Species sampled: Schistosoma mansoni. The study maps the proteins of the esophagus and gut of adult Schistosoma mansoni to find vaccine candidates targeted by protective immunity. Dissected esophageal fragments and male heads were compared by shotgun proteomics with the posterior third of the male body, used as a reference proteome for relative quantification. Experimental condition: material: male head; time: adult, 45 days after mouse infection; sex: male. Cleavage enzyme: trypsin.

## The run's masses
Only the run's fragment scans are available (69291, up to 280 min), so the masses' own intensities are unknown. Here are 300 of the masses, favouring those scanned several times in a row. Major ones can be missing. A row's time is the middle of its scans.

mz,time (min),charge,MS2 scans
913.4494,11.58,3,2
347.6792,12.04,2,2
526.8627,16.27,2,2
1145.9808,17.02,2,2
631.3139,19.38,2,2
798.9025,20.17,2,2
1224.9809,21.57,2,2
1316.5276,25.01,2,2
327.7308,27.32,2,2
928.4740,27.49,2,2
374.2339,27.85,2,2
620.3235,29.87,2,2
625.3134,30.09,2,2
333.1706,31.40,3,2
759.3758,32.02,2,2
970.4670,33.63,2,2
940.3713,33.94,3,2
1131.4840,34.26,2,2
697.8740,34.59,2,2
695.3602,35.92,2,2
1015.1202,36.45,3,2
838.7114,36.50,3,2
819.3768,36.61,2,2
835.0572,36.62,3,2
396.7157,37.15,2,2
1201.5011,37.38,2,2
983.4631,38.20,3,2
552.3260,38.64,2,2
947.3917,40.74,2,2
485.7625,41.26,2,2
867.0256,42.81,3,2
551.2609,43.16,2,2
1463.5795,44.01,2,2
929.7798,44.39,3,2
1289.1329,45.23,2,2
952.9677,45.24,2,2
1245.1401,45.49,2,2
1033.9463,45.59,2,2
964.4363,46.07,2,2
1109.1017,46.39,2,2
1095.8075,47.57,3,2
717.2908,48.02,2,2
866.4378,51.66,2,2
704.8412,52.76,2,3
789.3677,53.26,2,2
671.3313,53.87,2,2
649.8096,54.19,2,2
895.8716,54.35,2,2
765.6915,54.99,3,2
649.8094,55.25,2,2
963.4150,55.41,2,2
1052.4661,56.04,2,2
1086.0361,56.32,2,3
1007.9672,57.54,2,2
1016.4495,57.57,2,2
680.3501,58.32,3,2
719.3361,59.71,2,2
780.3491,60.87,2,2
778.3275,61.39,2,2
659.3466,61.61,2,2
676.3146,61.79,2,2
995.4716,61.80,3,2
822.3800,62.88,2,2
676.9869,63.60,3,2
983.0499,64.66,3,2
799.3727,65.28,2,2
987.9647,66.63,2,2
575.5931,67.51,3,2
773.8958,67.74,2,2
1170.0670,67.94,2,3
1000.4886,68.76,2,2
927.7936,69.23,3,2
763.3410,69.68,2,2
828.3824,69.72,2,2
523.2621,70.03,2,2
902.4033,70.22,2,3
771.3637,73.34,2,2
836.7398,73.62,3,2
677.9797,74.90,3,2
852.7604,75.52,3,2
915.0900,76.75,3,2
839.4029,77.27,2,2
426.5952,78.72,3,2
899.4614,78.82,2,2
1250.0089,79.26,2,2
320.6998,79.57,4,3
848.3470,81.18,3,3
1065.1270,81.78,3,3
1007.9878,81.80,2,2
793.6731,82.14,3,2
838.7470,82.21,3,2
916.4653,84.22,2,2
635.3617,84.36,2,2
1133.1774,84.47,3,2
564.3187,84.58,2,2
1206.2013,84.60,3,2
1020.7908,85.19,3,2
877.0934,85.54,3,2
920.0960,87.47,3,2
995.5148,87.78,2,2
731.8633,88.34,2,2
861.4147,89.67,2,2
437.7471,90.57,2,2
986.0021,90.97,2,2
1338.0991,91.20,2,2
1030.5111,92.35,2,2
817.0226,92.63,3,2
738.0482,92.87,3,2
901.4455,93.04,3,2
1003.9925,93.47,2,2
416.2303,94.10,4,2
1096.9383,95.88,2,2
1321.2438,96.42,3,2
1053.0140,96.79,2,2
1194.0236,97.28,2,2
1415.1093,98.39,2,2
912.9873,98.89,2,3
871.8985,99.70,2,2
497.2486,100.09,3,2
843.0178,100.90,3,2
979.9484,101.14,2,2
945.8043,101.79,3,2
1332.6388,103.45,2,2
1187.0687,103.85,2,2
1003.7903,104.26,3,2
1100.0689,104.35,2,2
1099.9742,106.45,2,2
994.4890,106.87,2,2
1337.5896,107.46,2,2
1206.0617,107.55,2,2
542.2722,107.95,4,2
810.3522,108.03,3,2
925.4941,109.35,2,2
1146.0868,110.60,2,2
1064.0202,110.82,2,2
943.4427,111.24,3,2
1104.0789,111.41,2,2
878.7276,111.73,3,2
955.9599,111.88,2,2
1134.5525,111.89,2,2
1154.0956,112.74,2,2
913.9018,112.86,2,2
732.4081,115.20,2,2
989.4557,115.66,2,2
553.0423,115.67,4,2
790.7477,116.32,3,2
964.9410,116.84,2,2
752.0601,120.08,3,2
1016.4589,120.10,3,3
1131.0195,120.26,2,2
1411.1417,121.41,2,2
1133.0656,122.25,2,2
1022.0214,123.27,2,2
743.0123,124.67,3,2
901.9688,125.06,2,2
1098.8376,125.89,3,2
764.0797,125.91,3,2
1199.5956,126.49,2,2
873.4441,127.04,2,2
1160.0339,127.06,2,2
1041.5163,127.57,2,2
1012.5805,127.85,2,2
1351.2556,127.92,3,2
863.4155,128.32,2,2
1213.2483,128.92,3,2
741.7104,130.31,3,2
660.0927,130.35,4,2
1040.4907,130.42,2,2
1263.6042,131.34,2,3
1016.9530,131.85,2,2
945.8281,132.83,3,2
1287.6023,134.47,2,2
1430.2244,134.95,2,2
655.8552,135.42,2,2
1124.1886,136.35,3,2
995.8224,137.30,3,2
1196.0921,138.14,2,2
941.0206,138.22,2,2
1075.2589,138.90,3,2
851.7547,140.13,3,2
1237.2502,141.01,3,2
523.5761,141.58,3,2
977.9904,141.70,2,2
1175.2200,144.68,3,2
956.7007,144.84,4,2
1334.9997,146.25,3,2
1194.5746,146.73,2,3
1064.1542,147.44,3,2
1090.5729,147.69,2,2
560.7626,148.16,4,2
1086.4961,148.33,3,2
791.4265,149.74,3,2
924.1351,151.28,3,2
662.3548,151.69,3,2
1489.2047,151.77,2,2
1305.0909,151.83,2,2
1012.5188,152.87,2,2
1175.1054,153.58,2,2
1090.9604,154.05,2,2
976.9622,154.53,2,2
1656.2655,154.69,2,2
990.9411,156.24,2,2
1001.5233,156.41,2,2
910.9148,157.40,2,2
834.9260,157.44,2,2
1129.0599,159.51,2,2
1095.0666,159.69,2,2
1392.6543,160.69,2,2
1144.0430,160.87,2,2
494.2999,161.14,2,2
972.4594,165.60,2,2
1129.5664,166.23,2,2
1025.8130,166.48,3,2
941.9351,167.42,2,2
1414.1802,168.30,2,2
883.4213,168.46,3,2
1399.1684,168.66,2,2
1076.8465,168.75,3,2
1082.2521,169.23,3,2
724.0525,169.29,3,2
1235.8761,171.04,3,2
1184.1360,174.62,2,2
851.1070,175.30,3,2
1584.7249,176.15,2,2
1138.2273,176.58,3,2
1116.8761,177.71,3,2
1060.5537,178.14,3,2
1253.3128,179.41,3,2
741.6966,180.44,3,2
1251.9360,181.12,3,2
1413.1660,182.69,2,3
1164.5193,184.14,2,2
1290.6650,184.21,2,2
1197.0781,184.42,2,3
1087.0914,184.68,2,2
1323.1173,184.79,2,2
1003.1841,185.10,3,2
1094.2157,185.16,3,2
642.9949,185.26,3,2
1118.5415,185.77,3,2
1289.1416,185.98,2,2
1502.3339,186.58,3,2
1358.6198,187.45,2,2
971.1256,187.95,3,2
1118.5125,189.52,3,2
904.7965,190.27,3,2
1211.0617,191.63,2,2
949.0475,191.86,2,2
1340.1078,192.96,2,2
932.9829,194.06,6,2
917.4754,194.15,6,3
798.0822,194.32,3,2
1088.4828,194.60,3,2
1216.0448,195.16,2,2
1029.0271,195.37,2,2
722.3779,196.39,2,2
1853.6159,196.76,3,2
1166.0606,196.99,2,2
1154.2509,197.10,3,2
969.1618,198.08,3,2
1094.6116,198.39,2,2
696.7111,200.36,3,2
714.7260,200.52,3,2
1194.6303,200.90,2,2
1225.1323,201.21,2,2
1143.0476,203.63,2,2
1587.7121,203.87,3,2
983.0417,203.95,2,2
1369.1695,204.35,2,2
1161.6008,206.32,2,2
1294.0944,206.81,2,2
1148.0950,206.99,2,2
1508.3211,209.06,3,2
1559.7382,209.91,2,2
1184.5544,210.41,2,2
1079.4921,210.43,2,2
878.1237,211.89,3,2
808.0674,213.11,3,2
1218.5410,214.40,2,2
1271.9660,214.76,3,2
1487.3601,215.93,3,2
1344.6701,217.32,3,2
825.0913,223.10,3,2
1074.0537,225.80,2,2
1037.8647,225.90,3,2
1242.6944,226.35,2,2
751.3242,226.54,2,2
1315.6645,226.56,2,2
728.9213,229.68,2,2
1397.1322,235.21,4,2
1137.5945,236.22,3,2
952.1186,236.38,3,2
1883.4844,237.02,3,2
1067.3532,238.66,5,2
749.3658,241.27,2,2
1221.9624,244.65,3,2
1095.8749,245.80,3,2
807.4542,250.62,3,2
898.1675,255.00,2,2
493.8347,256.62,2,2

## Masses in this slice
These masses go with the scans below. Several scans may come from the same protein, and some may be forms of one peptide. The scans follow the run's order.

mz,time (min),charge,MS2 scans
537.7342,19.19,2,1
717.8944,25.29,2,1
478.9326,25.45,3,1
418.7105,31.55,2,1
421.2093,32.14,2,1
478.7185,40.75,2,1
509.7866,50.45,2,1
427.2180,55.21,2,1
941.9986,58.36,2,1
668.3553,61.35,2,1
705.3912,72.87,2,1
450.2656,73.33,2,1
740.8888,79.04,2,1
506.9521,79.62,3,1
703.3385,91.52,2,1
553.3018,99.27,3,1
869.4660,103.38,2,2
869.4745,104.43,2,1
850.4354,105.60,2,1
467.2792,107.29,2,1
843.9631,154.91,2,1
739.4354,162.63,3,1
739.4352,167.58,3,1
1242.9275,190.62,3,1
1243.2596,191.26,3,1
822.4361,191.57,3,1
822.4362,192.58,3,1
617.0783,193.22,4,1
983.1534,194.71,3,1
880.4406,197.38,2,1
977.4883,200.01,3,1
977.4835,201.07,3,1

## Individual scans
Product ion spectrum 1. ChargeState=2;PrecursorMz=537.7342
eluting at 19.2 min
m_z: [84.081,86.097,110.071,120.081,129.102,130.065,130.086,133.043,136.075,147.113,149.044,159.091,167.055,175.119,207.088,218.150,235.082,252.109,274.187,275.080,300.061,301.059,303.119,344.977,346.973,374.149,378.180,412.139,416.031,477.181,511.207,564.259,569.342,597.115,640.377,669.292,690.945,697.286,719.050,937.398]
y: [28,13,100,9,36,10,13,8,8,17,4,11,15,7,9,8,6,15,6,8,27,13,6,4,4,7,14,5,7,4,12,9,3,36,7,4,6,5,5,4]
Call: HNC(cam)VWC(cam)AK, probability 99%
Protein: Membrane attack complex inhibition factor (G4VAS6)
Peak annotations: 84.08 (imm(K-NH3)) | 110.07 (imm(H)) | 129.10 (y1-H2O) | 130.09 (y1-NH3) | 133.04 (imm(C(cam))) | 147.11 (y1) | 159.09 (imm(W)) | 218.15 (y2) | 235.08 (b2-NH3) | 252.11 (b2) | 275.08 (internal NC(cam)) | 374.15 (internal NC(cam)V) | 378.18 (y3) | 412.14 (b3) | 511.21 (b4) | 564.26 (y4) | 669.29 (a5) | 697.29 (b5) | 937.40 (y7)

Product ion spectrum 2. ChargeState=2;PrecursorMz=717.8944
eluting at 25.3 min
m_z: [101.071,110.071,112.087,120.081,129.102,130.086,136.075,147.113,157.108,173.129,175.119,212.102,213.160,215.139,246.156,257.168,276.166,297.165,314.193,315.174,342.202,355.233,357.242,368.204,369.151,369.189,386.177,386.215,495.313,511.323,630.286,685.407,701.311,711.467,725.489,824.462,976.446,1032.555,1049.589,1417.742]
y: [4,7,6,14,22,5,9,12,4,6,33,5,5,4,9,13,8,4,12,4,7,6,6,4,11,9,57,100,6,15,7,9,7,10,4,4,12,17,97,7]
Call: RNDPKPLIDPNR, probability 90%
Protein: Glutathione transferase (G4M1D8)
Peak annotations: 112.09 (imm(R-NH3)) | 157.11 (y1-H2O) | 175.12 (y1) | 212.10 (internal PN) | 342.20 (internal LID) | 368.20 (y3-H2O) | 369.15 (b3-NH3) | 369.19 (y3-NH3) | 386.18 (b3) | 386.22 (y3) | 824.46 (y7) | 1032.56 (b9-NH3)

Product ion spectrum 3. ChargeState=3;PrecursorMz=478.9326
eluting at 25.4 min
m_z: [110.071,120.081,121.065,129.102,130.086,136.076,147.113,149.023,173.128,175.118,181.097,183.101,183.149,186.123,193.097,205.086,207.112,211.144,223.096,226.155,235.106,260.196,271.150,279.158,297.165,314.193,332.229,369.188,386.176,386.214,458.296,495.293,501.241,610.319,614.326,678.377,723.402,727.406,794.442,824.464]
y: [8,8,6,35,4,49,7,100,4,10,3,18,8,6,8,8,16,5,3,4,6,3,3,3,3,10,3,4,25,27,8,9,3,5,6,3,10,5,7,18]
The same neutral mass as scan 2, at another charge and at about the same time. Recurring here: that scan's b3, y1, y3 and y7.
Call: RNDPKPLIDPNR, probability 99%
Protein: Glutathione transferase (G4M1D8)
Peak annotations: 175.12 (y1) | 271.15 (b2) | 297.17 (b5-H2O 2+) | 369.19 (y3-NH3) | 386.18 (b3) | 386.21 (y3) | 501.24 (y4) | 614.33 (y5) | 727.41 (y6) | 824.46 (y7)

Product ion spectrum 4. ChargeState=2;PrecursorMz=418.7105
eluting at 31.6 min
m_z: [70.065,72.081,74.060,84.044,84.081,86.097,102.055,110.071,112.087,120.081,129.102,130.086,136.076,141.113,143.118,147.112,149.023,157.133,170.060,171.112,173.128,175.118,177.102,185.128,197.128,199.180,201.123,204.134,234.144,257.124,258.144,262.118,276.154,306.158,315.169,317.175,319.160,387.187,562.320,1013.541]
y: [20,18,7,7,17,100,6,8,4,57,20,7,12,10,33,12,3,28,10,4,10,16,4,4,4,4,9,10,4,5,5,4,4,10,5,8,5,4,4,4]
Call: AIDAFDGK, probability 70%
Protein: Rna recognition motif (Rrm) domain containing protein, putative (G4LWW6), if the peptide is right
Peak annotations: 84.08 (imm(K-NH3)) | 86.10 (imm(L/I)) | 120.08 (imm(F)) | 129.10 (y1-H2O) | 130.09 (y1-NH3) | 147.11 (y1) | 157.13 (a2) | 185.13 (b2) | 204.13 (y2) | 319.16 (y3)

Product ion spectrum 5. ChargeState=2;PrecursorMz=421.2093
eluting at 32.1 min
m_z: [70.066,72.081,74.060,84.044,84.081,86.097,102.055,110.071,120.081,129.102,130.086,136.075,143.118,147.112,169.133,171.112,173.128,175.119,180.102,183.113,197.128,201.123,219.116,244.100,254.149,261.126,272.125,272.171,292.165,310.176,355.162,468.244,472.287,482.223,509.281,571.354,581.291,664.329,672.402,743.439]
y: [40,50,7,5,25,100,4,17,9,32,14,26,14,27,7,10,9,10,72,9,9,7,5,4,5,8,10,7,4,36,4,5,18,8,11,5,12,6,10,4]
Call: LM(ox)VGDYK, probability 99%
Protein: Membrane attack complex inhibition factor (G4VAS6)
Peak annotations: 72.08 (imm(V)) | 84.08 (imm(K-NH3)) | 86.10 (imm(L/I)) | 129.10 (y1-H2O) | 130.09 (y1-NH3) | 136.08 (imm(Y)) | 147.11 (y1) | 197.13 (b2-CH4SO) | 261.13 (b2) | 272.13 (internal VGD) | 292.17 (y2-H2O) | 310.18 (y2) | 468.24 (b5-CH4SO) | 482.22 (y4) | 581.29 (y5) | 664.33 (y6-CH4SO)

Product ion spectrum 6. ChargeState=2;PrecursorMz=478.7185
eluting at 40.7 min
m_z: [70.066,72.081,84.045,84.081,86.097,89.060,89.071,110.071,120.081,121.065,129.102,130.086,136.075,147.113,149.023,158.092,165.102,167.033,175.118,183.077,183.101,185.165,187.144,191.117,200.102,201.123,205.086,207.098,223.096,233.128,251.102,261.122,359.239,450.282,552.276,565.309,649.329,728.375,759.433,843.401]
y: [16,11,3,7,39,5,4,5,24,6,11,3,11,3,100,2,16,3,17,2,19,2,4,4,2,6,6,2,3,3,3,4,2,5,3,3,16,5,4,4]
Call: FC(cam)PYVDR, probability 98%
Protein: Glutathione transferase (G4M1D8)
Peak annotations: 70.07 (imm(P)) | 72.08 (imm(V)) | 120.08 (imm(F)) | 136.08 (imm(Y)) | 158.09 (y1-NH3) | 175.12 (y1) | 552.28 (y4) | 649.33 (y5)
Probably mixed in: LDYDKFR (2+), giving 450.28 (y3) | 565.31 (y4) | 728.38 (y5) | 843.40 (y6)

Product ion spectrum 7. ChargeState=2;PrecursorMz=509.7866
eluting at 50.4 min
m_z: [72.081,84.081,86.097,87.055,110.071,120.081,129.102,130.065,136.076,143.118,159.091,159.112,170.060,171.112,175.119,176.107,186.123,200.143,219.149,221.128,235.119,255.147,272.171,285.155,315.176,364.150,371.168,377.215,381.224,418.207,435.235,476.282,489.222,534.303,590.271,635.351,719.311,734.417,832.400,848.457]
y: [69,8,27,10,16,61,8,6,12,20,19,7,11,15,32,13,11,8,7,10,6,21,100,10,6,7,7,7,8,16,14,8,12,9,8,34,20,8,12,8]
Call: VANVTVPYR, probability 99%
Protein: Glutathione transferase (G4M1D8)
Peak annotations: 72.08 (imm(V)) | 87.06 (imm(N)) | 136.08 (imm(Y)) | 143.12 (a2) | 171.11 (b2) | 175.12 (y1) | 285.16 (b3) | 418.21 (y3-NH3) | 435.24 (y3) | 534.30 (y4) | 635.35 (y5) | 734.42 (y6) | 848.46 (y7)

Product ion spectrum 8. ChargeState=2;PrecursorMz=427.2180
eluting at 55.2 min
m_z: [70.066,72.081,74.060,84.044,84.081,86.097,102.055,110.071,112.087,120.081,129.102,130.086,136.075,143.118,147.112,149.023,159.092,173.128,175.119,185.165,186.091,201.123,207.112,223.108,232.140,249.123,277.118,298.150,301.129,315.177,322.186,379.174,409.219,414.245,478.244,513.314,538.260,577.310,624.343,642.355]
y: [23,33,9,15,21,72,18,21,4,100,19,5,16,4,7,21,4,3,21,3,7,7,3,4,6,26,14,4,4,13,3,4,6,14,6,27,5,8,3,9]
Call: FEVVM(ox)GR, probability 90%
Protein: Glutathione transferase (G4M1D8)
Peak annotations: 72.08 (imm(V)) | 84.04 (imm(E-H2O)) | 102.06 (imm(E)) | 112.09 (imm(R-NH3)) | 120.08 (imm(F)) | 175.12 (y1) | 232.14 (y2) | 249.12 (a2) | 277.12 (b2) | 315.18 (y3-CH4SO) | 379.17 (y3) | 414.25 (y4-CH4SO) | 478.24 (y4) | 513.31 (y5-CH4SO) | 577.31 (y5) | 642.36 (y6-CH4SO)

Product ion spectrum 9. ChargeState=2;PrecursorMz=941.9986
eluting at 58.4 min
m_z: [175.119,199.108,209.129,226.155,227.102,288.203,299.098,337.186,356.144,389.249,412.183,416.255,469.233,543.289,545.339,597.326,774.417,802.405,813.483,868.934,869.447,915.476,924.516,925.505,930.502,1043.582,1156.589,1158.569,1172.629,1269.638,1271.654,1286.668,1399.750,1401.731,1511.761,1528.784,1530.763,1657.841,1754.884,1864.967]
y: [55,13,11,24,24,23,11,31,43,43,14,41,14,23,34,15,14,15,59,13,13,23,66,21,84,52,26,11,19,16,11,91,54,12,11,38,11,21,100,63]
Call: KPEEINELGVNDELRK, probability 99%
Protein: Glutathione transferase (G4M1D8)
Peak annotations: 199.11 (internal PE-CO) | 209.13 (b2-NH3) | 226.16 (b2) | 227.10 (internal PE) | 337.19 (b3-H2O) | 356.14 (internal PEE) | 545.34 (y4) | 597.33 (b5) | 774.42 (y6) | 868.93 (b15 2+) | 869.45 (y15-NH3 2+) | 930.50 (y8) | 1043.58 (y9) | 1172.63 (y10) | 1269.64 (y11-NH3) | 1286.67 (y11) | 1399.75 (y12) | 1511.76 (y13-NH3) | 1528.78 (y13) | 1657.84 (y14) | 1754.88 (y15)

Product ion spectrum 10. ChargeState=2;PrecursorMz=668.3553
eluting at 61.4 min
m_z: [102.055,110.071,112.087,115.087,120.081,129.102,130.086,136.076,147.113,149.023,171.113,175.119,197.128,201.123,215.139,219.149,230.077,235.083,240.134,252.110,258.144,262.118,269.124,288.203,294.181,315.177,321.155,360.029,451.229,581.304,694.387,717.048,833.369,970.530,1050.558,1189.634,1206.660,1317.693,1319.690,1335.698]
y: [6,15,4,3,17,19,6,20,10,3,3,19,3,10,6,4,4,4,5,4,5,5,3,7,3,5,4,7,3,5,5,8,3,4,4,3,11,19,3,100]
Call: ERENLLGSVYR, probability 99%
Protein: Golgi SNAP receptor complex member 1 (G4VTW5)
Peak annotations: 102.06 (a1) | 112.09 (imm(R-NH3)) | 136.08 (imm(Y)) | 175.12 (y1) | 240.13 (internal LGS-H2O) | 258.14 (internal LGS) | 269.12 (b2-NH3) | 321.16 (y2-NH3) | 581.30 (y5) | 694.39 (y6) | 1050.56 (y9) | 1189.63 (y10-NH3) | 1206.66 (y10) | 1335.70 (p)

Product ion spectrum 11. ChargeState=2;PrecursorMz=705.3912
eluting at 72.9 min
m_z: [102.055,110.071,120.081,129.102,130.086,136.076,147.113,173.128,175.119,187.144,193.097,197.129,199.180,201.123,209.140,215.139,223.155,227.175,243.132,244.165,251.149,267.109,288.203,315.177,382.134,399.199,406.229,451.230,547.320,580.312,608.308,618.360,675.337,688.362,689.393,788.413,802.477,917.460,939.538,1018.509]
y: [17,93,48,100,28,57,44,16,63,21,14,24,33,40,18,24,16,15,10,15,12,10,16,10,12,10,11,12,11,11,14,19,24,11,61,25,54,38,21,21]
Call: LLDEHLAAASTIR, probability 99%
Protein: Golgi SNAP receptor complex member 1 (G4VTW5)
Peak annotations: 102.06 (imm(E)) | 110.07 (imm(H)) | 175.12 (y1) | 199.18 (a2) | 227.18 (b2) | 288.20 (y2) | 382.13 (internal DEH) | 451.23 (internal EHLA) | 547.32 (y5) | 580.31 (a5) | 608.31 (b5) | 618.36 (y6) | 689.39 (y7) | 802.48 (y8) | 939.54 (y9)

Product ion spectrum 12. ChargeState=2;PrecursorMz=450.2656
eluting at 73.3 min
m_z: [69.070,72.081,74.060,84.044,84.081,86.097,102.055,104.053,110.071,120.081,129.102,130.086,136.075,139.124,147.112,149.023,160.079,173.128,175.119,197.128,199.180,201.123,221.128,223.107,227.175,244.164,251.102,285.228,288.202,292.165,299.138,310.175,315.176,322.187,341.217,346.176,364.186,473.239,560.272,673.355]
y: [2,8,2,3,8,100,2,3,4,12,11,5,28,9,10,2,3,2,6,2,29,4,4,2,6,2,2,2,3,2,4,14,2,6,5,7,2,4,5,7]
Call: LILSYYK, probability 98%
Protein: Glutathione transferase (G4M1D8)
Peak annotations: 84.08 (imm(K-NH3)) | 86.10 (imm(L/I)) | 129.10 (y1-H2O) | 130.09 (y1-NH3) | 136.08 (imm(Y)) | 147.11 (y1) | 173.13 (internal LS-CO) | 199.18 (a2) | 201.12 (internal LS) | 223.11 (internal SY-CO) | 227.18 (b2) | 251.10 (internal SY) | 292.17 (y2-H2O) | 310.18 (y2) | 346.18 (internal LSY-H2O) | 364.19 (internal LSY) | 473.24 (y3) | 560.27 (y4) | 673.36 (y5)

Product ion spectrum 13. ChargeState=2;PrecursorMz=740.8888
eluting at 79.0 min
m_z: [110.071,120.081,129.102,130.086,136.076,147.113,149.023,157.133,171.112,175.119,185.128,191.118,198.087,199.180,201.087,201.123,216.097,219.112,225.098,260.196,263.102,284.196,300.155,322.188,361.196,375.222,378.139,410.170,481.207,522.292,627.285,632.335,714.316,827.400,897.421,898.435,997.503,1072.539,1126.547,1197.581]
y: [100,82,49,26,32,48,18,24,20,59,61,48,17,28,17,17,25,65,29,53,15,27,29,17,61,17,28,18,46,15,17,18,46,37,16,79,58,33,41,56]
Call: LAVAEVALSHAEDR, probability 99%
Protein: Tropomyosin-2 (G4VN73)
Peak annotations: 110.07 (imm(H)) | 157.13 (a2) | 171.11 (internal AV) | 175.12 (y1) | 185.13 (b2) | 201.09 (internal AE) | 201.12 (internal LS) | 225.10 (internal SH) | 284.20 (b3) | 300.16 (internal VAE) | 627.29 (y5) | 714.32 (y6) | 827.40 (y7) | 898.44 (y8) | 997.50 (y9) | 1126.55 (y10) | 1197.58 (y11)

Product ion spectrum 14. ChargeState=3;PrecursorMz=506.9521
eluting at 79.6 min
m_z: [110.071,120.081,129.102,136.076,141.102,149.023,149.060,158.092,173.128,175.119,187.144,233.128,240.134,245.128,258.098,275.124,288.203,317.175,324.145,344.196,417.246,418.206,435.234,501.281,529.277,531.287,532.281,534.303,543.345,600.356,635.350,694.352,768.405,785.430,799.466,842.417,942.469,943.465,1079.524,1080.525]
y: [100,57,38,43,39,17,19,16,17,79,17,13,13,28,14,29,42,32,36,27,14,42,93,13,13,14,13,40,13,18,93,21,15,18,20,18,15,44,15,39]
Compared with scan 7, the neutral mass is about 500.28 Da heavier. Shared peaks include scan 7's y1, y3, y4 and y5. Shifted by that mass: that scan's b3 to 785.43 (b7 here).
Call: KQPFVANVTVPYR, probability 99%
Protein: Glutathione transferase (G4M1D8)
Peak annotations: 120.08 (b2-H2O 2+) | 136.08 (imm(Y)) | 158.09 (y1-NH3) | 175.12 (y1) | 240.13 (b2-NH3) | 245.13 (internal PF) | 344.20 (internal PFV) | 418.21 (y3-NH3) | 435.23 (y3) | 501.28 (b4) | 529.28 (internal PFVAN) | 534.30 (y4) | 635.35 (y5) | 768.41 (b7-NH3) | 785.43 (b7)

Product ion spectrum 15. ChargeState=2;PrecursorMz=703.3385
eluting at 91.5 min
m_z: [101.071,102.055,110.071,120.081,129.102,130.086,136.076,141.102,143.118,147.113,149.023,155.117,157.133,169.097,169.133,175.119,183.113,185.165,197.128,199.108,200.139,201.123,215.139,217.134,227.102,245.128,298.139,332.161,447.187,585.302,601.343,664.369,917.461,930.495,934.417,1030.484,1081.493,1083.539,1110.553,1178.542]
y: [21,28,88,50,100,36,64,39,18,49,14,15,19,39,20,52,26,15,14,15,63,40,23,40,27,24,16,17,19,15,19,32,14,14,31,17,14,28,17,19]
Call: NLPFSFDSHDVK, probability 90%
Protein: Rna recognition motif (Rrm) domain containing protein, putative (G4LWW6)
Peak annotations: 110.07 (imm(H)) | 120.08 (imm(F)) | 129.10 (y1-H2O) | 130.09 (y1-NH3) | 147.11 (y1) | 200.14 (a2) | 332.16 (internal PFS) | 585.30 (y5) | 934.42 (y8) | 1081.49 (y9) | 1178.54 (y10)

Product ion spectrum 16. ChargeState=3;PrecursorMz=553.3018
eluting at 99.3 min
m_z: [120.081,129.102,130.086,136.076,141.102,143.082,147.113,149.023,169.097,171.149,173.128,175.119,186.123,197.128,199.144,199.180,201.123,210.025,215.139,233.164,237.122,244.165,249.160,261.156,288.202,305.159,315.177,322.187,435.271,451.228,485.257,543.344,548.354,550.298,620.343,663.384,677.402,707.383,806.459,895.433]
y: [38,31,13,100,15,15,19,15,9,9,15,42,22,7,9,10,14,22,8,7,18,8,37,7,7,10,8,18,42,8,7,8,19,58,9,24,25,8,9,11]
Call: YIDKLYGSETLLSR, probability 60%
Protein: Glutathione transferase (G4M1D8), if the peptide is right
Peak annotations: 136.08 (imm(Y)) | 175.12 (y1) | 249.16 (a2)

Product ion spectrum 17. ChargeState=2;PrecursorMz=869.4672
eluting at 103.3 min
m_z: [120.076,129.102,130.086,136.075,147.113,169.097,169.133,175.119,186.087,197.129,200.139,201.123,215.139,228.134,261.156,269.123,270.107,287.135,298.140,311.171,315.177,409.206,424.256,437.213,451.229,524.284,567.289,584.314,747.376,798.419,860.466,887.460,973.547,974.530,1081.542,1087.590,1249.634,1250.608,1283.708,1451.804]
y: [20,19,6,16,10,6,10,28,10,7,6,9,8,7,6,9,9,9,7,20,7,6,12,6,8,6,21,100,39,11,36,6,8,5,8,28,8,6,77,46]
Call: QGTPAPVNILYPPSQR, probability 99%
Protein: Rna recognition motif (Rrm) domain containing protein, putative (G4LWW6)
Peak annotations: 136.08 (imm(Y)) | 169.10 (internal PA) | 169.13 (internal PV-CO) | 175.12 (y1) | 186.09 (b2) | 197.13 (internal PV) | 200.14 (internal NI-CO) | 228.13 (internal NI) | 269.12 (b3-H2O) | 270.11 (b3-NH3) | 287.14 (b3) | 311.17 (internal PVN) | 424.26 (internal PVNI) | 437.21 (b5-H2O) | 567.29 (y5-NH3) | 584.31 (y5) | 747.38 (y6) | 860.47 (y7) | 973.55 (y8) | 974.53 (b10-NH3) | 1087.59 (y9) | 1283.71 (y11) | 1451.80 (y13)

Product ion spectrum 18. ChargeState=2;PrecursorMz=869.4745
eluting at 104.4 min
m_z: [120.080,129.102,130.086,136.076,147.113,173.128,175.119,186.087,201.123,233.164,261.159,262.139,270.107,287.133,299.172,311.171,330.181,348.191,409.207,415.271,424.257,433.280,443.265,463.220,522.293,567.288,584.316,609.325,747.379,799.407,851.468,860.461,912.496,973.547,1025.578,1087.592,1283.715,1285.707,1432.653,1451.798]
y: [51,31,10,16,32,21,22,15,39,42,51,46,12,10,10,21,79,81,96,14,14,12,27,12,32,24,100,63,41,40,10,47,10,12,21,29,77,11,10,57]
The same precursor as scan 17. The peaks in common include scan 17's y1, y5, y6, y7, y8, y9, y11 and y13.
Call: QGTPAPVNILYPPSQR, probability 90%
Protein: Rna recognition motif (Rrm) domain containing protein, putative (G4LWW6)
Peak annotations: 136.08 (imm(Y)) | 175.12 (y1) | 186.09 (b2) | 270.11 (b3-NH3) | 287.13 (b3) | 311.17 (internal PVN) | 424.26 (internal PVNI) | 567.29 (y5-NH3) | 584.32 (y5) | 747.38 (y6) | 860.46 (y7) | 973.55 (y8) | 1087.59 (y9) | 1283.72 (y11) | 1451.80 (y13)

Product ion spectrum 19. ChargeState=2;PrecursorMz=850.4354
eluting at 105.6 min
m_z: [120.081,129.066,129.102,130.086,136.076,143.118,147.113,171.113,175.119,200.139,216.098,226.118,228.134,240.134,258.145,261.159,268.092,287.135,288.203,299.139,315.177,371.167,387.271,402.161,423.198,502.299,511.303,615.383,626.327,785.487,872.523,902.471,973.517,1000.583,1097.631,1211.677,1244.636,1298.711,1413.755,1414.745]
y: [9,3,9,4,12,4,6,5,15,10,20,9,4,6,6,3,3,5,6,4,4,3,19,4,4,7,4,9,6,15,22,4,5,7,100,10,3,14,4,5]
Call: TNADSNPQSGIIDVLR, probability 99%
Protein: Rna recognition motif (Rrm) domain containing protein, putative (G4LWW6)
Peak annotations: 143.12 (internal GI-CO) | 171.11 (internal GI) | 175.12 (y1) | 216.10 (b2) | 226.12 (internal PQ) | 240.13 (internal SGI-H2O) | 258.15 (internal SGI) | 287.14 (b3) | 288.20 (y2) | 387.27 (y3) | 402.16 (b4) | 502.30 (y4) | 615.38 (y5) | 785.49 (y7) | 872.52 (y8) | 1000.58 (y9) | 1097.63 (y10) | 1211.68 (y11) | 1298.71 (y12)

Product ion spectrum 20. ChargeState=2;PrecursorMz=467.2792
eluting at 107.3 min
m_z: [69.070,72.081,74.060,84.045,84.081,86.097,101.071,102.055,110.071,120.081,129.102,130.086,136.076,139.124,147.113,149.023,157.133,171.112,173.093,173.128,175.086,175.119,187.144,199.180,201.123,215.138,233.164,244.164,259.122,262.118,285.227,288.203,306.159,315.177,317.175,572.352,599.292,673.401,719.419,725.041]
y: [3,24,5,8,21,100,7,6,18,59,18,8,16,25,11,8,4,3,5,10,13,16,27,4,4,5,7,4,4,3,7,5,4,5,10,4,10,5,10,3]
Call: TLFNLGIR, probability 95%
Protein: Palmitoyltransferase (G4VJH0)
Peak annotations: 74.06 (a1) | 86.10 (imm(L/I)) | 120.08 (imm(F)) | 171.11 (internal LG) | 175.12 (y1) | 187.14 (a2) | 215.14 (b2) | 262.12 (internal FN) | 288.20 (y2) | 572.35 (y5) | 719.42 (y6)

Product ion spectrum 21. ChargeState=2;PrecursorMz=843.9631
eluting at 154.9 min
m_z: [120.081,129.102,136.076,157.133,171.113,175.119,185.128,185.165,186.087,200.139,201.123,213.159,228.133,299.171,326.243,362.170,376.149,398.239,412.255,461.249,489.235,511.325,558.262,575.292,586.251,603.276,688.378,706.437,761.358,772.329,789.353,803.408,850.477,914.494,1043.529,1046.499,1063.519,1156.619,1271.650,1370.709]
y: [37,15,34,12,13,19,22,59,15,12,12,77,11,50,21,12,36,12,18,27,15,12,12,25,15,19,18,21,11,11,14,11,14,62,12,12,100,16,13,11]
Call: IVIANIPYDLNWQK, probability 99%
Protein: Rna recognition motif (Rrm) domain containing protein, putative (G4LWW6)
Peak annotations: 129.10 (y1-H2O) | 136.08 (imm(Y)) | 157.13 (internal IA-CO) | 185.13 (internal IA) | 185.17 (a2) | 186.09 (internal AN) | 200.14 (internal NI-CO) | 213.16 (b2) | 228.13 (internal NI) | 299.17 (internal IAN) | 326.24 (b3) | 376.15 (internal PYD) | 398.24 (internal VIAN) | 412.26 (internal IANI) | 461.25 (y3) | 489.24 (internal IPYD) | 511.33 (b5) | 558.26 (y4-NH3) | 575.29 (y4) | 603.28 (internal PYDLN) | 688.38 (y5) | 789.35 (internal PYDLNW) | 803.41 (y6) | 1046.50 (y8-NH3) | 1063.52 (y8)

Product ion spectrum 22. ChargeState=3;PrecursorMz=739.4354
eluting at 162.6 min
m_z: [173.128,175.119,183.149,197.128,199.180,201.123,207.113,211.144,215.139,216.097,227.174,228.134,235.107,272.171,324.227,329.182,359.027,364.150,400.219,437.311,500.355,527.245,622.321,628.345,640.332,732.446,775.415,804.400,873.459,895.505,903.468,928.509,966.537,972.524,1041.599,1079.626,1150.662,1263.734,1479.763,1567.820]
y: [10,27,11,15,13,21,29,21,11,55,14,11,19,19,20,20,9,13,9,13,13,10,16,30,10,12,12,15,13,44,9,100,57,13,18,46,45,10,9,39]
Call: VPLLLLPN(deam)GEKLPESDVIIR, probability 85%
Protein: Glutathione transferase (G4M1D8)
Peak annotations: 175.12 (y1) | 197.13 (b2) | 324.23 (internal PLL) | 437.31 (internal PLLL) | 500.36 (y4) | 527.25 (internal PN(deam)GEK) | 640.33 (internal PN(deam)GEKL) | 775.42 (y14-H2O 2+) | 928.51 (y8) | 1041.60 (y9) | 1567.82 (y14)

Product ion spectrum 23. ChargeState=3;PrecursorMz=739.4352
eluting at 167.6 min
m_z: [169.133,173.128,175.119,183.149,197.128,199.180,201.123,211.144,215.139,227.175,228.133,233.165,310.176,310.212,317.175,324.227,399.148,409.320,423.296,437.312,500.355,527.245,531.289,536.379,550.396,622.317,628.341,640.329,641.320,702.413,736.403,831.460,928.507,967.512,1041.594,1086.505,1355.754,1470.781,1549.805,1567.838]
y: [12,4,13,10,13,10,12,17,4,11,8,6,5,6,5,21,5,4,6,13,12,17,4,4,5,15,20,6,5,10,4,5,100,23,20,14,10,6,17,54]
The same precursor as scan 22, but 5 min later. Shared peaks include that scan's b2, y1, y4, y8, y9 and y14.
Call: VPLLLLPN(deam)GEKLPESDVIIR, probability 90%
Protein: Glutathione transferase (G4M1D8)
Peak annotations: 169.13 (a2) | 175.12 (y1) | 183.15 (internal PL-CO) | 197.13 (b2) | 199.18 (internal LL-CO) | 211.14 (internal PL) | 227.18 (internal LL) | 310.21 (b3) | 324.23 (internal PLL) | 399.15 (internal PN(deam)GE) | 423.30 (b4) | 437.31 (internal PLLL) | 500.36 (y4) | 527.25 (internal PN(deam)GEK) | 536.38 (b5) | 550.40 (internal PLLLL) | 640.33 (internal PN(deam)GEKL) | 702.41 (y6) | 831.46 (y7) | 928.51 (y8) | 1041.59 (y9) | 1355.75 (y12) | 1470.78 (y13) | 1567.84 (y14)

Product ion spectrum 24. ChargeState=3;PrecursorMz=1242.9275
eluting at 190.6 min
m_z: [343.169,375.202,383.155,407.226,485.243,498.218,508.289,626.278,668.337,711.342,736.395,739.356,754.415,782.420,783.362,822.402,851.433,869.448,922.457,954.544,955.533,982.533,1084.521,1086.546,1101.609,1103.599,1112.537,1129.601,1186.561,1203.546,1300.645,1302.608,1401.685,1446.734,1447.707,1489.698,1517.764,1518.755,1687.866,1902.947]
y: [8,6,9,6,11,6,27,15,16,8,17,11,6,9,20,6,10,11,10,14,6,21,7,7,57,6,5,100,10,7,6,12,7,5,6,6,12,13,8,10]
Call: EVGDLNTC(cam)NLVTDAQGHSQGIAFLTYADIDGIYR, probability 90%
Protein: Rna recognition motif (Rrm) domain containing protein, putative (G4LWW6)
Peak annotations: 383.16 (b4-H2O) | 508.29 (y4) | 711.34 (b7-H2O) | 736.40 (y6) | 851.43 (y7) | 922.46 (y8) | 1186.56 (y10) | 1446.73 (y12) | 1517.76 (y13) | 1518.76 (y13 isotope) | 1687.87 (y15) | 1902.95 (y17)

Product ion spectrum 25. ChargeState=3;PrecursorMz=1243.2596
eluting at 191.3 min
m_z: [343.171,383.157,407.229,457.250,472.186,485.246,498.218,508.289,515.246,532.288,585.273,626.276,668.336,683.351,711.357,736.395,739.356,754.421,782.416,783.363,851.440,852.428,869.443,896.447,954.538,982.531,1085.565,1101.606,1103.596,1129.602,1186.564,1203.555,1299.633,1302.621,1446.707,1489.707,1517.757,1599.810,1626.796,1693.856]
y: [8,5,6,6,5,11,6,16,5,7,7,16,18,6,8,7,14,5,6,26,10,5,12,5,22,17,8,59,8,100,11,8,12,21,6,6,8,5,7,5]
Call: EVGDLNTC(cam)NLVTDAQGHSQGIAFLTYADIDGIYR isolated at M+1, probability 35%; alternatively EVGDLN(deam)TC(cam)NLVTDAQGHSQGIAFLTYADIDGIYR, probability 10%; alternatively EVGDLNTC(cam)N(deam)LVTDAQGHSQGIAFLTYADIDGIYR, probability 10%
A deamidated peptide is hard to tell from a heavier isotope of the unmodified one.
Protein: Rna recognition motif (Rrm) domain containing protein, putative (G4LWW6), if the peptide is right
Peak annotations, assuming the first: 383.16 (b4-H2O) | 508.29 (y4) | 585.27 (y10-NH3 2+) | 736.40 (y6) | 851.44 (y7) | 1186.56 (y10) | 1299.63 (y11) | 1446.71 (y12) | 1517.76 (y13)

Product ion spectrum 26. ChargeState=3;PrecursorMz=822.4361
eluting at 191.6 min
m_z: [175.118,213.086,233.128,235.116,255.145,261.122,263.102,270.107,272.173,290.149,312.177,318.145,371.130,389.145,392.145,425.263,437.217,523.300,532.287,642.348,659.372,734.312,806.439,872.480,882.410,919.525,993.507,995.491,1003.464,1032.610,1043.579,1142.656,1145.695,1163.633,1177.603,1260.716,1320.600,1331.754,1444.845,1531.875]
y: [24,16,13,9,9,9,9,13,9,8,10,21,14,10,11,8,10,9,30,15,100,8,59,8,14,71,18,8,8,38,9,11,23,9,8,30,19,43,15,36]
Call: GPYFTGPDVSLADLILFPHLHR, probability 99%
Protein: Glutathione transferase (G4M1D8)
Peak annotations: 175.12 (y1) | 213.09 (internal PD) | 233.13 (internal PY-CO) | 261.12 (internal PY) | 270.11 (internal GPD) | 290.15 (a3) | 312.18 (y2) | 318.15 (b3) | 425.26 (y3) | 642.35 (y5-NH3) | 659.37 (y5) | 806.44 (y6) | 919.53 (y7) | 1032.61 (y8) | 1145.70 (y9) | 1260.72 (y10) | 1320.60 (b13) | 1331.75 (y11) | 1444.85 (y12) | 1531.88 (y13)

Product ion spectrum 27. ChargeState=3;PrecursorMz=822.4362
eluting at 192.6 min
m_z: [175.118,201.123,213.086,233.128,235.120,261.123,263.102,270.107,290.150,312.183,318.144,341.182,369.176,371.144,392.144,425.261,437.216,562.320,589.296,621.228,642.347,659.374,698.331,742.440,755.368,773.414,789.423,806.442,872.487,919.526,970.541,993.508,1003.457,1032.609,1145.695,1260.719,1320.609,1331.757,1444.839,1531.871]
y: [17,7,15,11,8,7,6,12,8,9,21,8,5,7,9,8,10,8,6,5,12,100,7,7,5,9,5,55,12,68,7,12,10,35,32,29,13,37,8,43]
Same precursor as scan 26. Recurring here: that scan's y6, y7, y8, y9, y10, y11, y12 and y13.
Call: GPYFTGPDVSLADLILFPHLHR, probability 99%
Protein: Glutathione transferase (G4M1D8)
Peak annotations: 175.12 (y1) | 201.12 (internal SL) | 213.09 (internal PD) | 233.13 (internal PY-CO) | 235.12 (internal PH) | 261.12 (internal PY) | 270.11 (internal GPD) | 290.15 (a3) | 318.14 (b3) | 369.18 (internal GPDV) | 425.26 (y3) | 562.32 (y4) | 642.35 (y5-NH3) | 659.37 (y5) | 806.44 (y6) | 919.53 (y7) | 1003.46 (b10-H2O) | 1032.61 (y8) | 1145.70 (y9) | 1260.72 (y10) | 1320.61 (b13) | 1331.76 (y11) | 1444.84 (y12) | 1531.87 (y13)

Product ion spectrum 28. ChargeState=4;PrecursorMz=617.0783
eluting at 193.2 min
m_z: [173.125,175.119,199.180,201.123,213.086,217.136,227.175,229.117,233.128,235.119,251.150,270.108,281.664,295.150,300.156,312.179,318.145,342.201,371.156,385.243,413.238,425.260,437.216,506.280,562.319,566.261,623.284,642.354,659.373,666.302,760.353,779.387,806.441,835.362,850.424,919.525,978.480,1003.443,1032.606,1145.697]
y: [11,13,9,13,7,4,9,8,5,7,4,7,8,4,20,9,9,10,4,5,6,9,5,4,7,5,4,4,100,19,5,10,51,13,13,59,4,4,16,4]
Same neutral mass as scan 26, at another charge, but 2 min later. Recurring here: scan 26's y1, y2, y3, y5, y6, y7, y8 and y9.
Call: GPYFTGPDVSLADLILFPHLHR, probability 99%
Protein: Glutathione transferase (G4M1D8)
Peak annotations: 175.12 (y1) | 199.18 (internal LI-CO) | 201.12 (internal SL) | 213.09 (internal PD) | 227.18 (internal LI) | 229.12 (internal DL) | 235.12 (internal PH) | 251.15 (internal HL) | 270.11 (internal GPD) | 281.66 (y4 2+) | 295.15 (y2-NH3) | 300.16 (internal LAD) | 312.18 (y2) | 318.15 (b3) | 342.20 (internal DLI) | 371.16 (internal TGPD) | 413.24 (internal LADL) | 425.26 (y3) | 562.32 (y4) | 566.26 (b5) | 623.28 (b6) | 642.35 (y5-NH3) | 659.37 (y5) | 806.44 (y6) | 835.36 (b8) | 919.53 (y7) | 1003.44 (b10-H2O) | 1032.61 (y8) | 1145.70 (y9)

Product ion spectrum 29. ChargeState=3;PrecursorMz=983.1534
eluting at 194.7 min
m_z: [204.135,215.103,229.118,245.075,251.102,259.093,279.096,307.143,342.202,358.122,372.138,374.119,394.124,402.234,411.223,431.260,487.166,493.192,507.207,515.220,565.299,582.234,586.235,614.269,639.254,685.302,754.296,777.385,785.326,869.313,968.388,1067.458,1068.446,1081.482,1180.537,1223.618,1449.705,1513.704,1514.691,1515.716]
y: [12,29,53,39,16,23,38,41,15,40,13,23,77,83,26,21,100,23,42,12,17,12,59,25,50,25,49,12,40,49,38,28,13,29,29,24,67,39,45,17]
Call: VDYDLIDISLASKPEWFLEM(ox)YPTGK isolated at M+1, probability 90%
Protein: Glutathione transferase (G4M1D8)
Peak annotations: 204.14 (y2) | 215.10 (b2) | 402.23 (y4) | 493.19 (b4) | 565.30 (y5) | 1223.62 (y10-CH4SO) | 1449.71 (y12-CH4SO) | 1513.70 (y12)

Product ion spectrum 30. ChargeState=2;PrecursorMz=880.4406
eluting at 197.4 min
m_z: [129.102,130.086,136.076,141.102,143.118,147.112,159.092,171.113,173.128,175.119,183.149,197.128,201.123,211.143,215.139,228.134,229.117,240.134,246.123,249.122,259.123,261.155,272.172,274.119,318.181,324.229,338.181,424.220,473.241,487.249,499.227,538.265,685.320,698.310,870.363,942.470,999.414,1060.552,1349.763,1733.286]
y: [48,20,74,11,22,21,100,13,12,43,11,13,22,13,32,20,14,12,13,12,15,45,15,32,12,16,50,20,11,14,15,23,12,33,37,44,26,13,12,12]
Call: GLFSWNIGSLFNYNK, probability 99%
Protein: Uncharacterized protein (A0A5K4F889)
Peak annotations: 129.10 (y1-H2O) | 130.09 (y1-NH3) | 136.08 (imm(Y)) | 143.12 (a2) | 147.11 (y1) | 159.09 (imm(W)) | 171.11 (b2) | 173.13 (internal SL-CO) | 201.12 (internal SL) | 228.13 (internal NI) | 246.12 (internal SW-CO) | 261.16 (y2) | 274.12 (internal SW) | 318.18 (b3) | 424.22 (y3) | 538.27 (y4) | 685.32 (y5) | 942.47 (y8)

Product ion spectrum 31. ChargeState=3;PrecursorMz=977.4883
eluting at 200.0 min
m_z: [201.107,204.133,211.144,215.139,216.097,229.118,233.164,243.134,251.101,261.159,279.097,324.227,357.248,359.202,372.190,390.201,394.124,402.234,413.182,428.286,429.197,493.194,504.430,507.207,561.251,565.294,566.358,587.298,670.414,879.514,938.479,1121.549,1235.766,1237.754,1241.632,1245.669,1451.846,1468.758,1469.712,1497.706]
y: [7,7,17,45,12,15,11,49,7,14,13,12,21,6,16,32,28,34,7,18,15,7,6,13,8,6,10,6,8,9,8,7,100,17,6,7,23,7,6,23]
Call: VDYDLIDISLASKPEWFLEMYPTGK, probability 90%
Protein: Glutathione transferase (G4M1D8)
Peak annotations: 204.13 (y2) | 402.23 (y4) | 493.19 (b4) | 565.29 (y5) | 938.48 (y8) | 1497.71 (y12)

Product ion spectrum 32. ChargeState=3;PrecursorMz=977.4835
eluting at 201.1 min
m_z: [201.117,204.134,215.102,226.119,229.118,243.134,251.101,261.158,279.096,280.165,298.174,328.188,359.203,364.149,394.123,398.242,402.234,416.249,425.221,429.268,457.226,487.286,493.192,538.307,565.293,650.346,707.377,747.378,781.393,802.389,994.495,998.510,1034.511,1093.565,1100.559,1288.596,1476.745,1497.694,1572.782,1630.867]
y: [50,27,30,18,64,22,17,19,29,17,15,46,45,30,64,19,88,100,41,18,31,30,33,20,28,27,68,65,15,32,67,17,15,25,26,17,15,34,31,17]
The same precursor as scan 31. Shared peaks include scan 31's b4, y2, y4, y5 and y12.
Call: VDYDLIDISLASKPEWFLEMYPTGK, probability 90%
Protein: Glutathione transferase (G4M1D8)
Peak annotations: 204.13 (y2) | 215.10 (b2) | 402.23 (y4) | 493.19 (b4) | 565.29 (y5) | 1034.51 (b9) | 1497.69 (y12)

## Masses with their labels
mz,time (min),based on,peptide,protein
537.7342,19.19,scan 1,HNC(cam)VWC(cam)AK,Membrane attack complex inhibition factor (G4VAS6)
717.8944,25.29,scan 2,RNDPKPLIDPNR,Glutathione transferase (G4M1D8)
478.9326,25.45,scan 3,RNDPKPLIDPNR,Glutathione transferase (G4M1D8)
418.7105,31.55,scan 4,AIDAFDGK (uncertain),"Rna recognition motif (Rrm) domain containing protein, putative (G4LWW6), if the peptide is right"
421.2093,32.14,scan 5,LM(ox)VGDYK,Membrane attack complex inhibition factor (G4VAS6)
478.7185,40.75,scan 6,FC(cam)PYVDR,Glutathione transferase (G4M1D8)
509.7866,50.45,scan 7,VANVTVPYR,Glutathione transferase (G4M1D8)
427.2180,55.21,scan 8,FEVVM(ox)GR,Glutathione transferase (G4M1D8)
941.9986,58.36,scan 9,KPEEINELGVNDELRK,Glutathione transferase (G4M1D8)
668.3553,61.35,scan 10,ERENLLGSVYR,Golgi SNAP receptor complex member 1 (G4VTW5)
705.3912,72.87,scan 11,LLDEHLAAASTIR,Golgi SNAP receptor complex member 1 (G4VTW5)
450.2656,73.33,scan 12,LILSYYK,Glutathione transferase (G4M1D8)
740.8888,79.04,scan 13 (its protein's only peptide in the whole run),LAVAEVALSHAEDR,Tropomyosin-2 (G4VN73) (rests on one peptide)
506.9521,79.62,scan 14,KQPFVANVTVPYR,Glutathione transferase (G4M1D8)
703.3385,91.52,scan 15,NLPFSFDSHDVK,"Rna recognition motif (Rrm) domain containing protein, putative (G4LWW6)"
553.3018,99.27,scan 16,YIDKLYGSETLLSR (uncertain),"Glutathione transferase (G4M1D8), if the peptide is right"
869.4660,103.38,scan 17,QGTPAPVNILYPPSQR,"Rna recognition motif (Rrm) domain containing protein, putative (G4LWW6)"
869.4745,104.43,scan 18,QGTPAPVNILYPPSQR,"Rna recognition motif (Rrm) domain containing protein, putative (G4LWW6)"
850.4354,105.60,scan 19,TNADSNPQSGIIDVLR,"Rna recognition motif (Rrm) domain containing protein, putative (G4LWW6)"
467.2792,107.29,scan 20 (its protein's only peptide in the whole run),TLFNLGIR,Palmitoyltransferase (G4VJH0) (rests on one peptide)
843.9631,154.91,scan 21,IVIANIPYDLNWQK,"Rna recognition motif (Rrm) domain containing protein, putative (G4LWW6)"
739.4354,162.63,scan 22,VPLLLLPN(deam)GEKLPESDVIIR,Glutathione transferase (G4M1D8)
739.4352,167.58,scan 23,VPLLLLPN(deam)GEKLPESDVIIR,Glutathione transferase (G4M1D8)
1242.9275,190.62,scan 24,EVGDLNTC(cam)NLVTDAQGHSQGIAFLTYADIDGIYR,"Rna recognition motif (Rrm) domain containing protein, putative (G4LWW6)"
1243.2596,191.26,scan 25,EVGDLNTC(cam)NLVTDAQGHSQGIAFLTYADIDGIYR isolated at M+1 (only a guess),"Rna recognition motif (Rrm) domain containing protein, putative (G4LWW6), if the peptide is right"
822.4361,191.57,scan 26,GPYFTGPDVSLADLILFPHLHR,Glutathione transferase (G4M1D8)
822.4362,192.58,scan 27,GPYFTGPDVSLADLILFPHLHR,Glutathione transferase (G4M1D8)
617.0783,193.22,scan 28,GPYFTGPDVSLADLILFPHLHR,Glutathione transferase (G4M1D8)
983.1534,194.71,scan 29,VDYDLIDISLASKPEWFLEM(ox)YPTGK isolated at M+1,Glutathione transferase (G4M1D8)
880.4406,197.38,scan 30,GLFSWNIGSLFNYNK,Uncharacterized protein (A0A5K4F889)
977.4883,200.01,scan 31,VDYDLIDISLASKPEWFLEMYPTGK,Glutathione transferase (G4M1D8)
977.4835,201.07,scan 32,VDYDLIDISLASKPEWFLEMYPTGK,Glutathione transferase (G4M1D8)

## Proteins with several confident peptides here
- Scans 1 and 5: 2 peptides of Membrane attack complex inhibition factor (G4VAS6). These scans cover residues 46-60 of its 121 residues.
- Scans 2, 3, 6, 7, 8, 9, 12, 14, 22, 23, 26, 27, 28, 29, 31 and 32: 10 peptides of Glutathione transferase (G4M1D8). These scans cover residues 5-16, 24-30, 33-84, 148-176, 181-196 and 210-222 of its 241 residues. Scan 16 may belong here too.
- Scans 10 and 11: 2 peptides of Golgi SNAP receptor complex member 1 (G4VTW5). These scans cover residues 153-163 and 219-231 of its 293 residues.
- Scans 15, 17, 18, 19, 21 and 24: 5 peptides of Rna recognition motif (Rrm) domain containing protein, putative (G4LWW6). These scans cover residues 41-54, 244-259, 300-315, 514-525 and 530-563 of its 583 residues. Scans 4 and 25 may belong here too.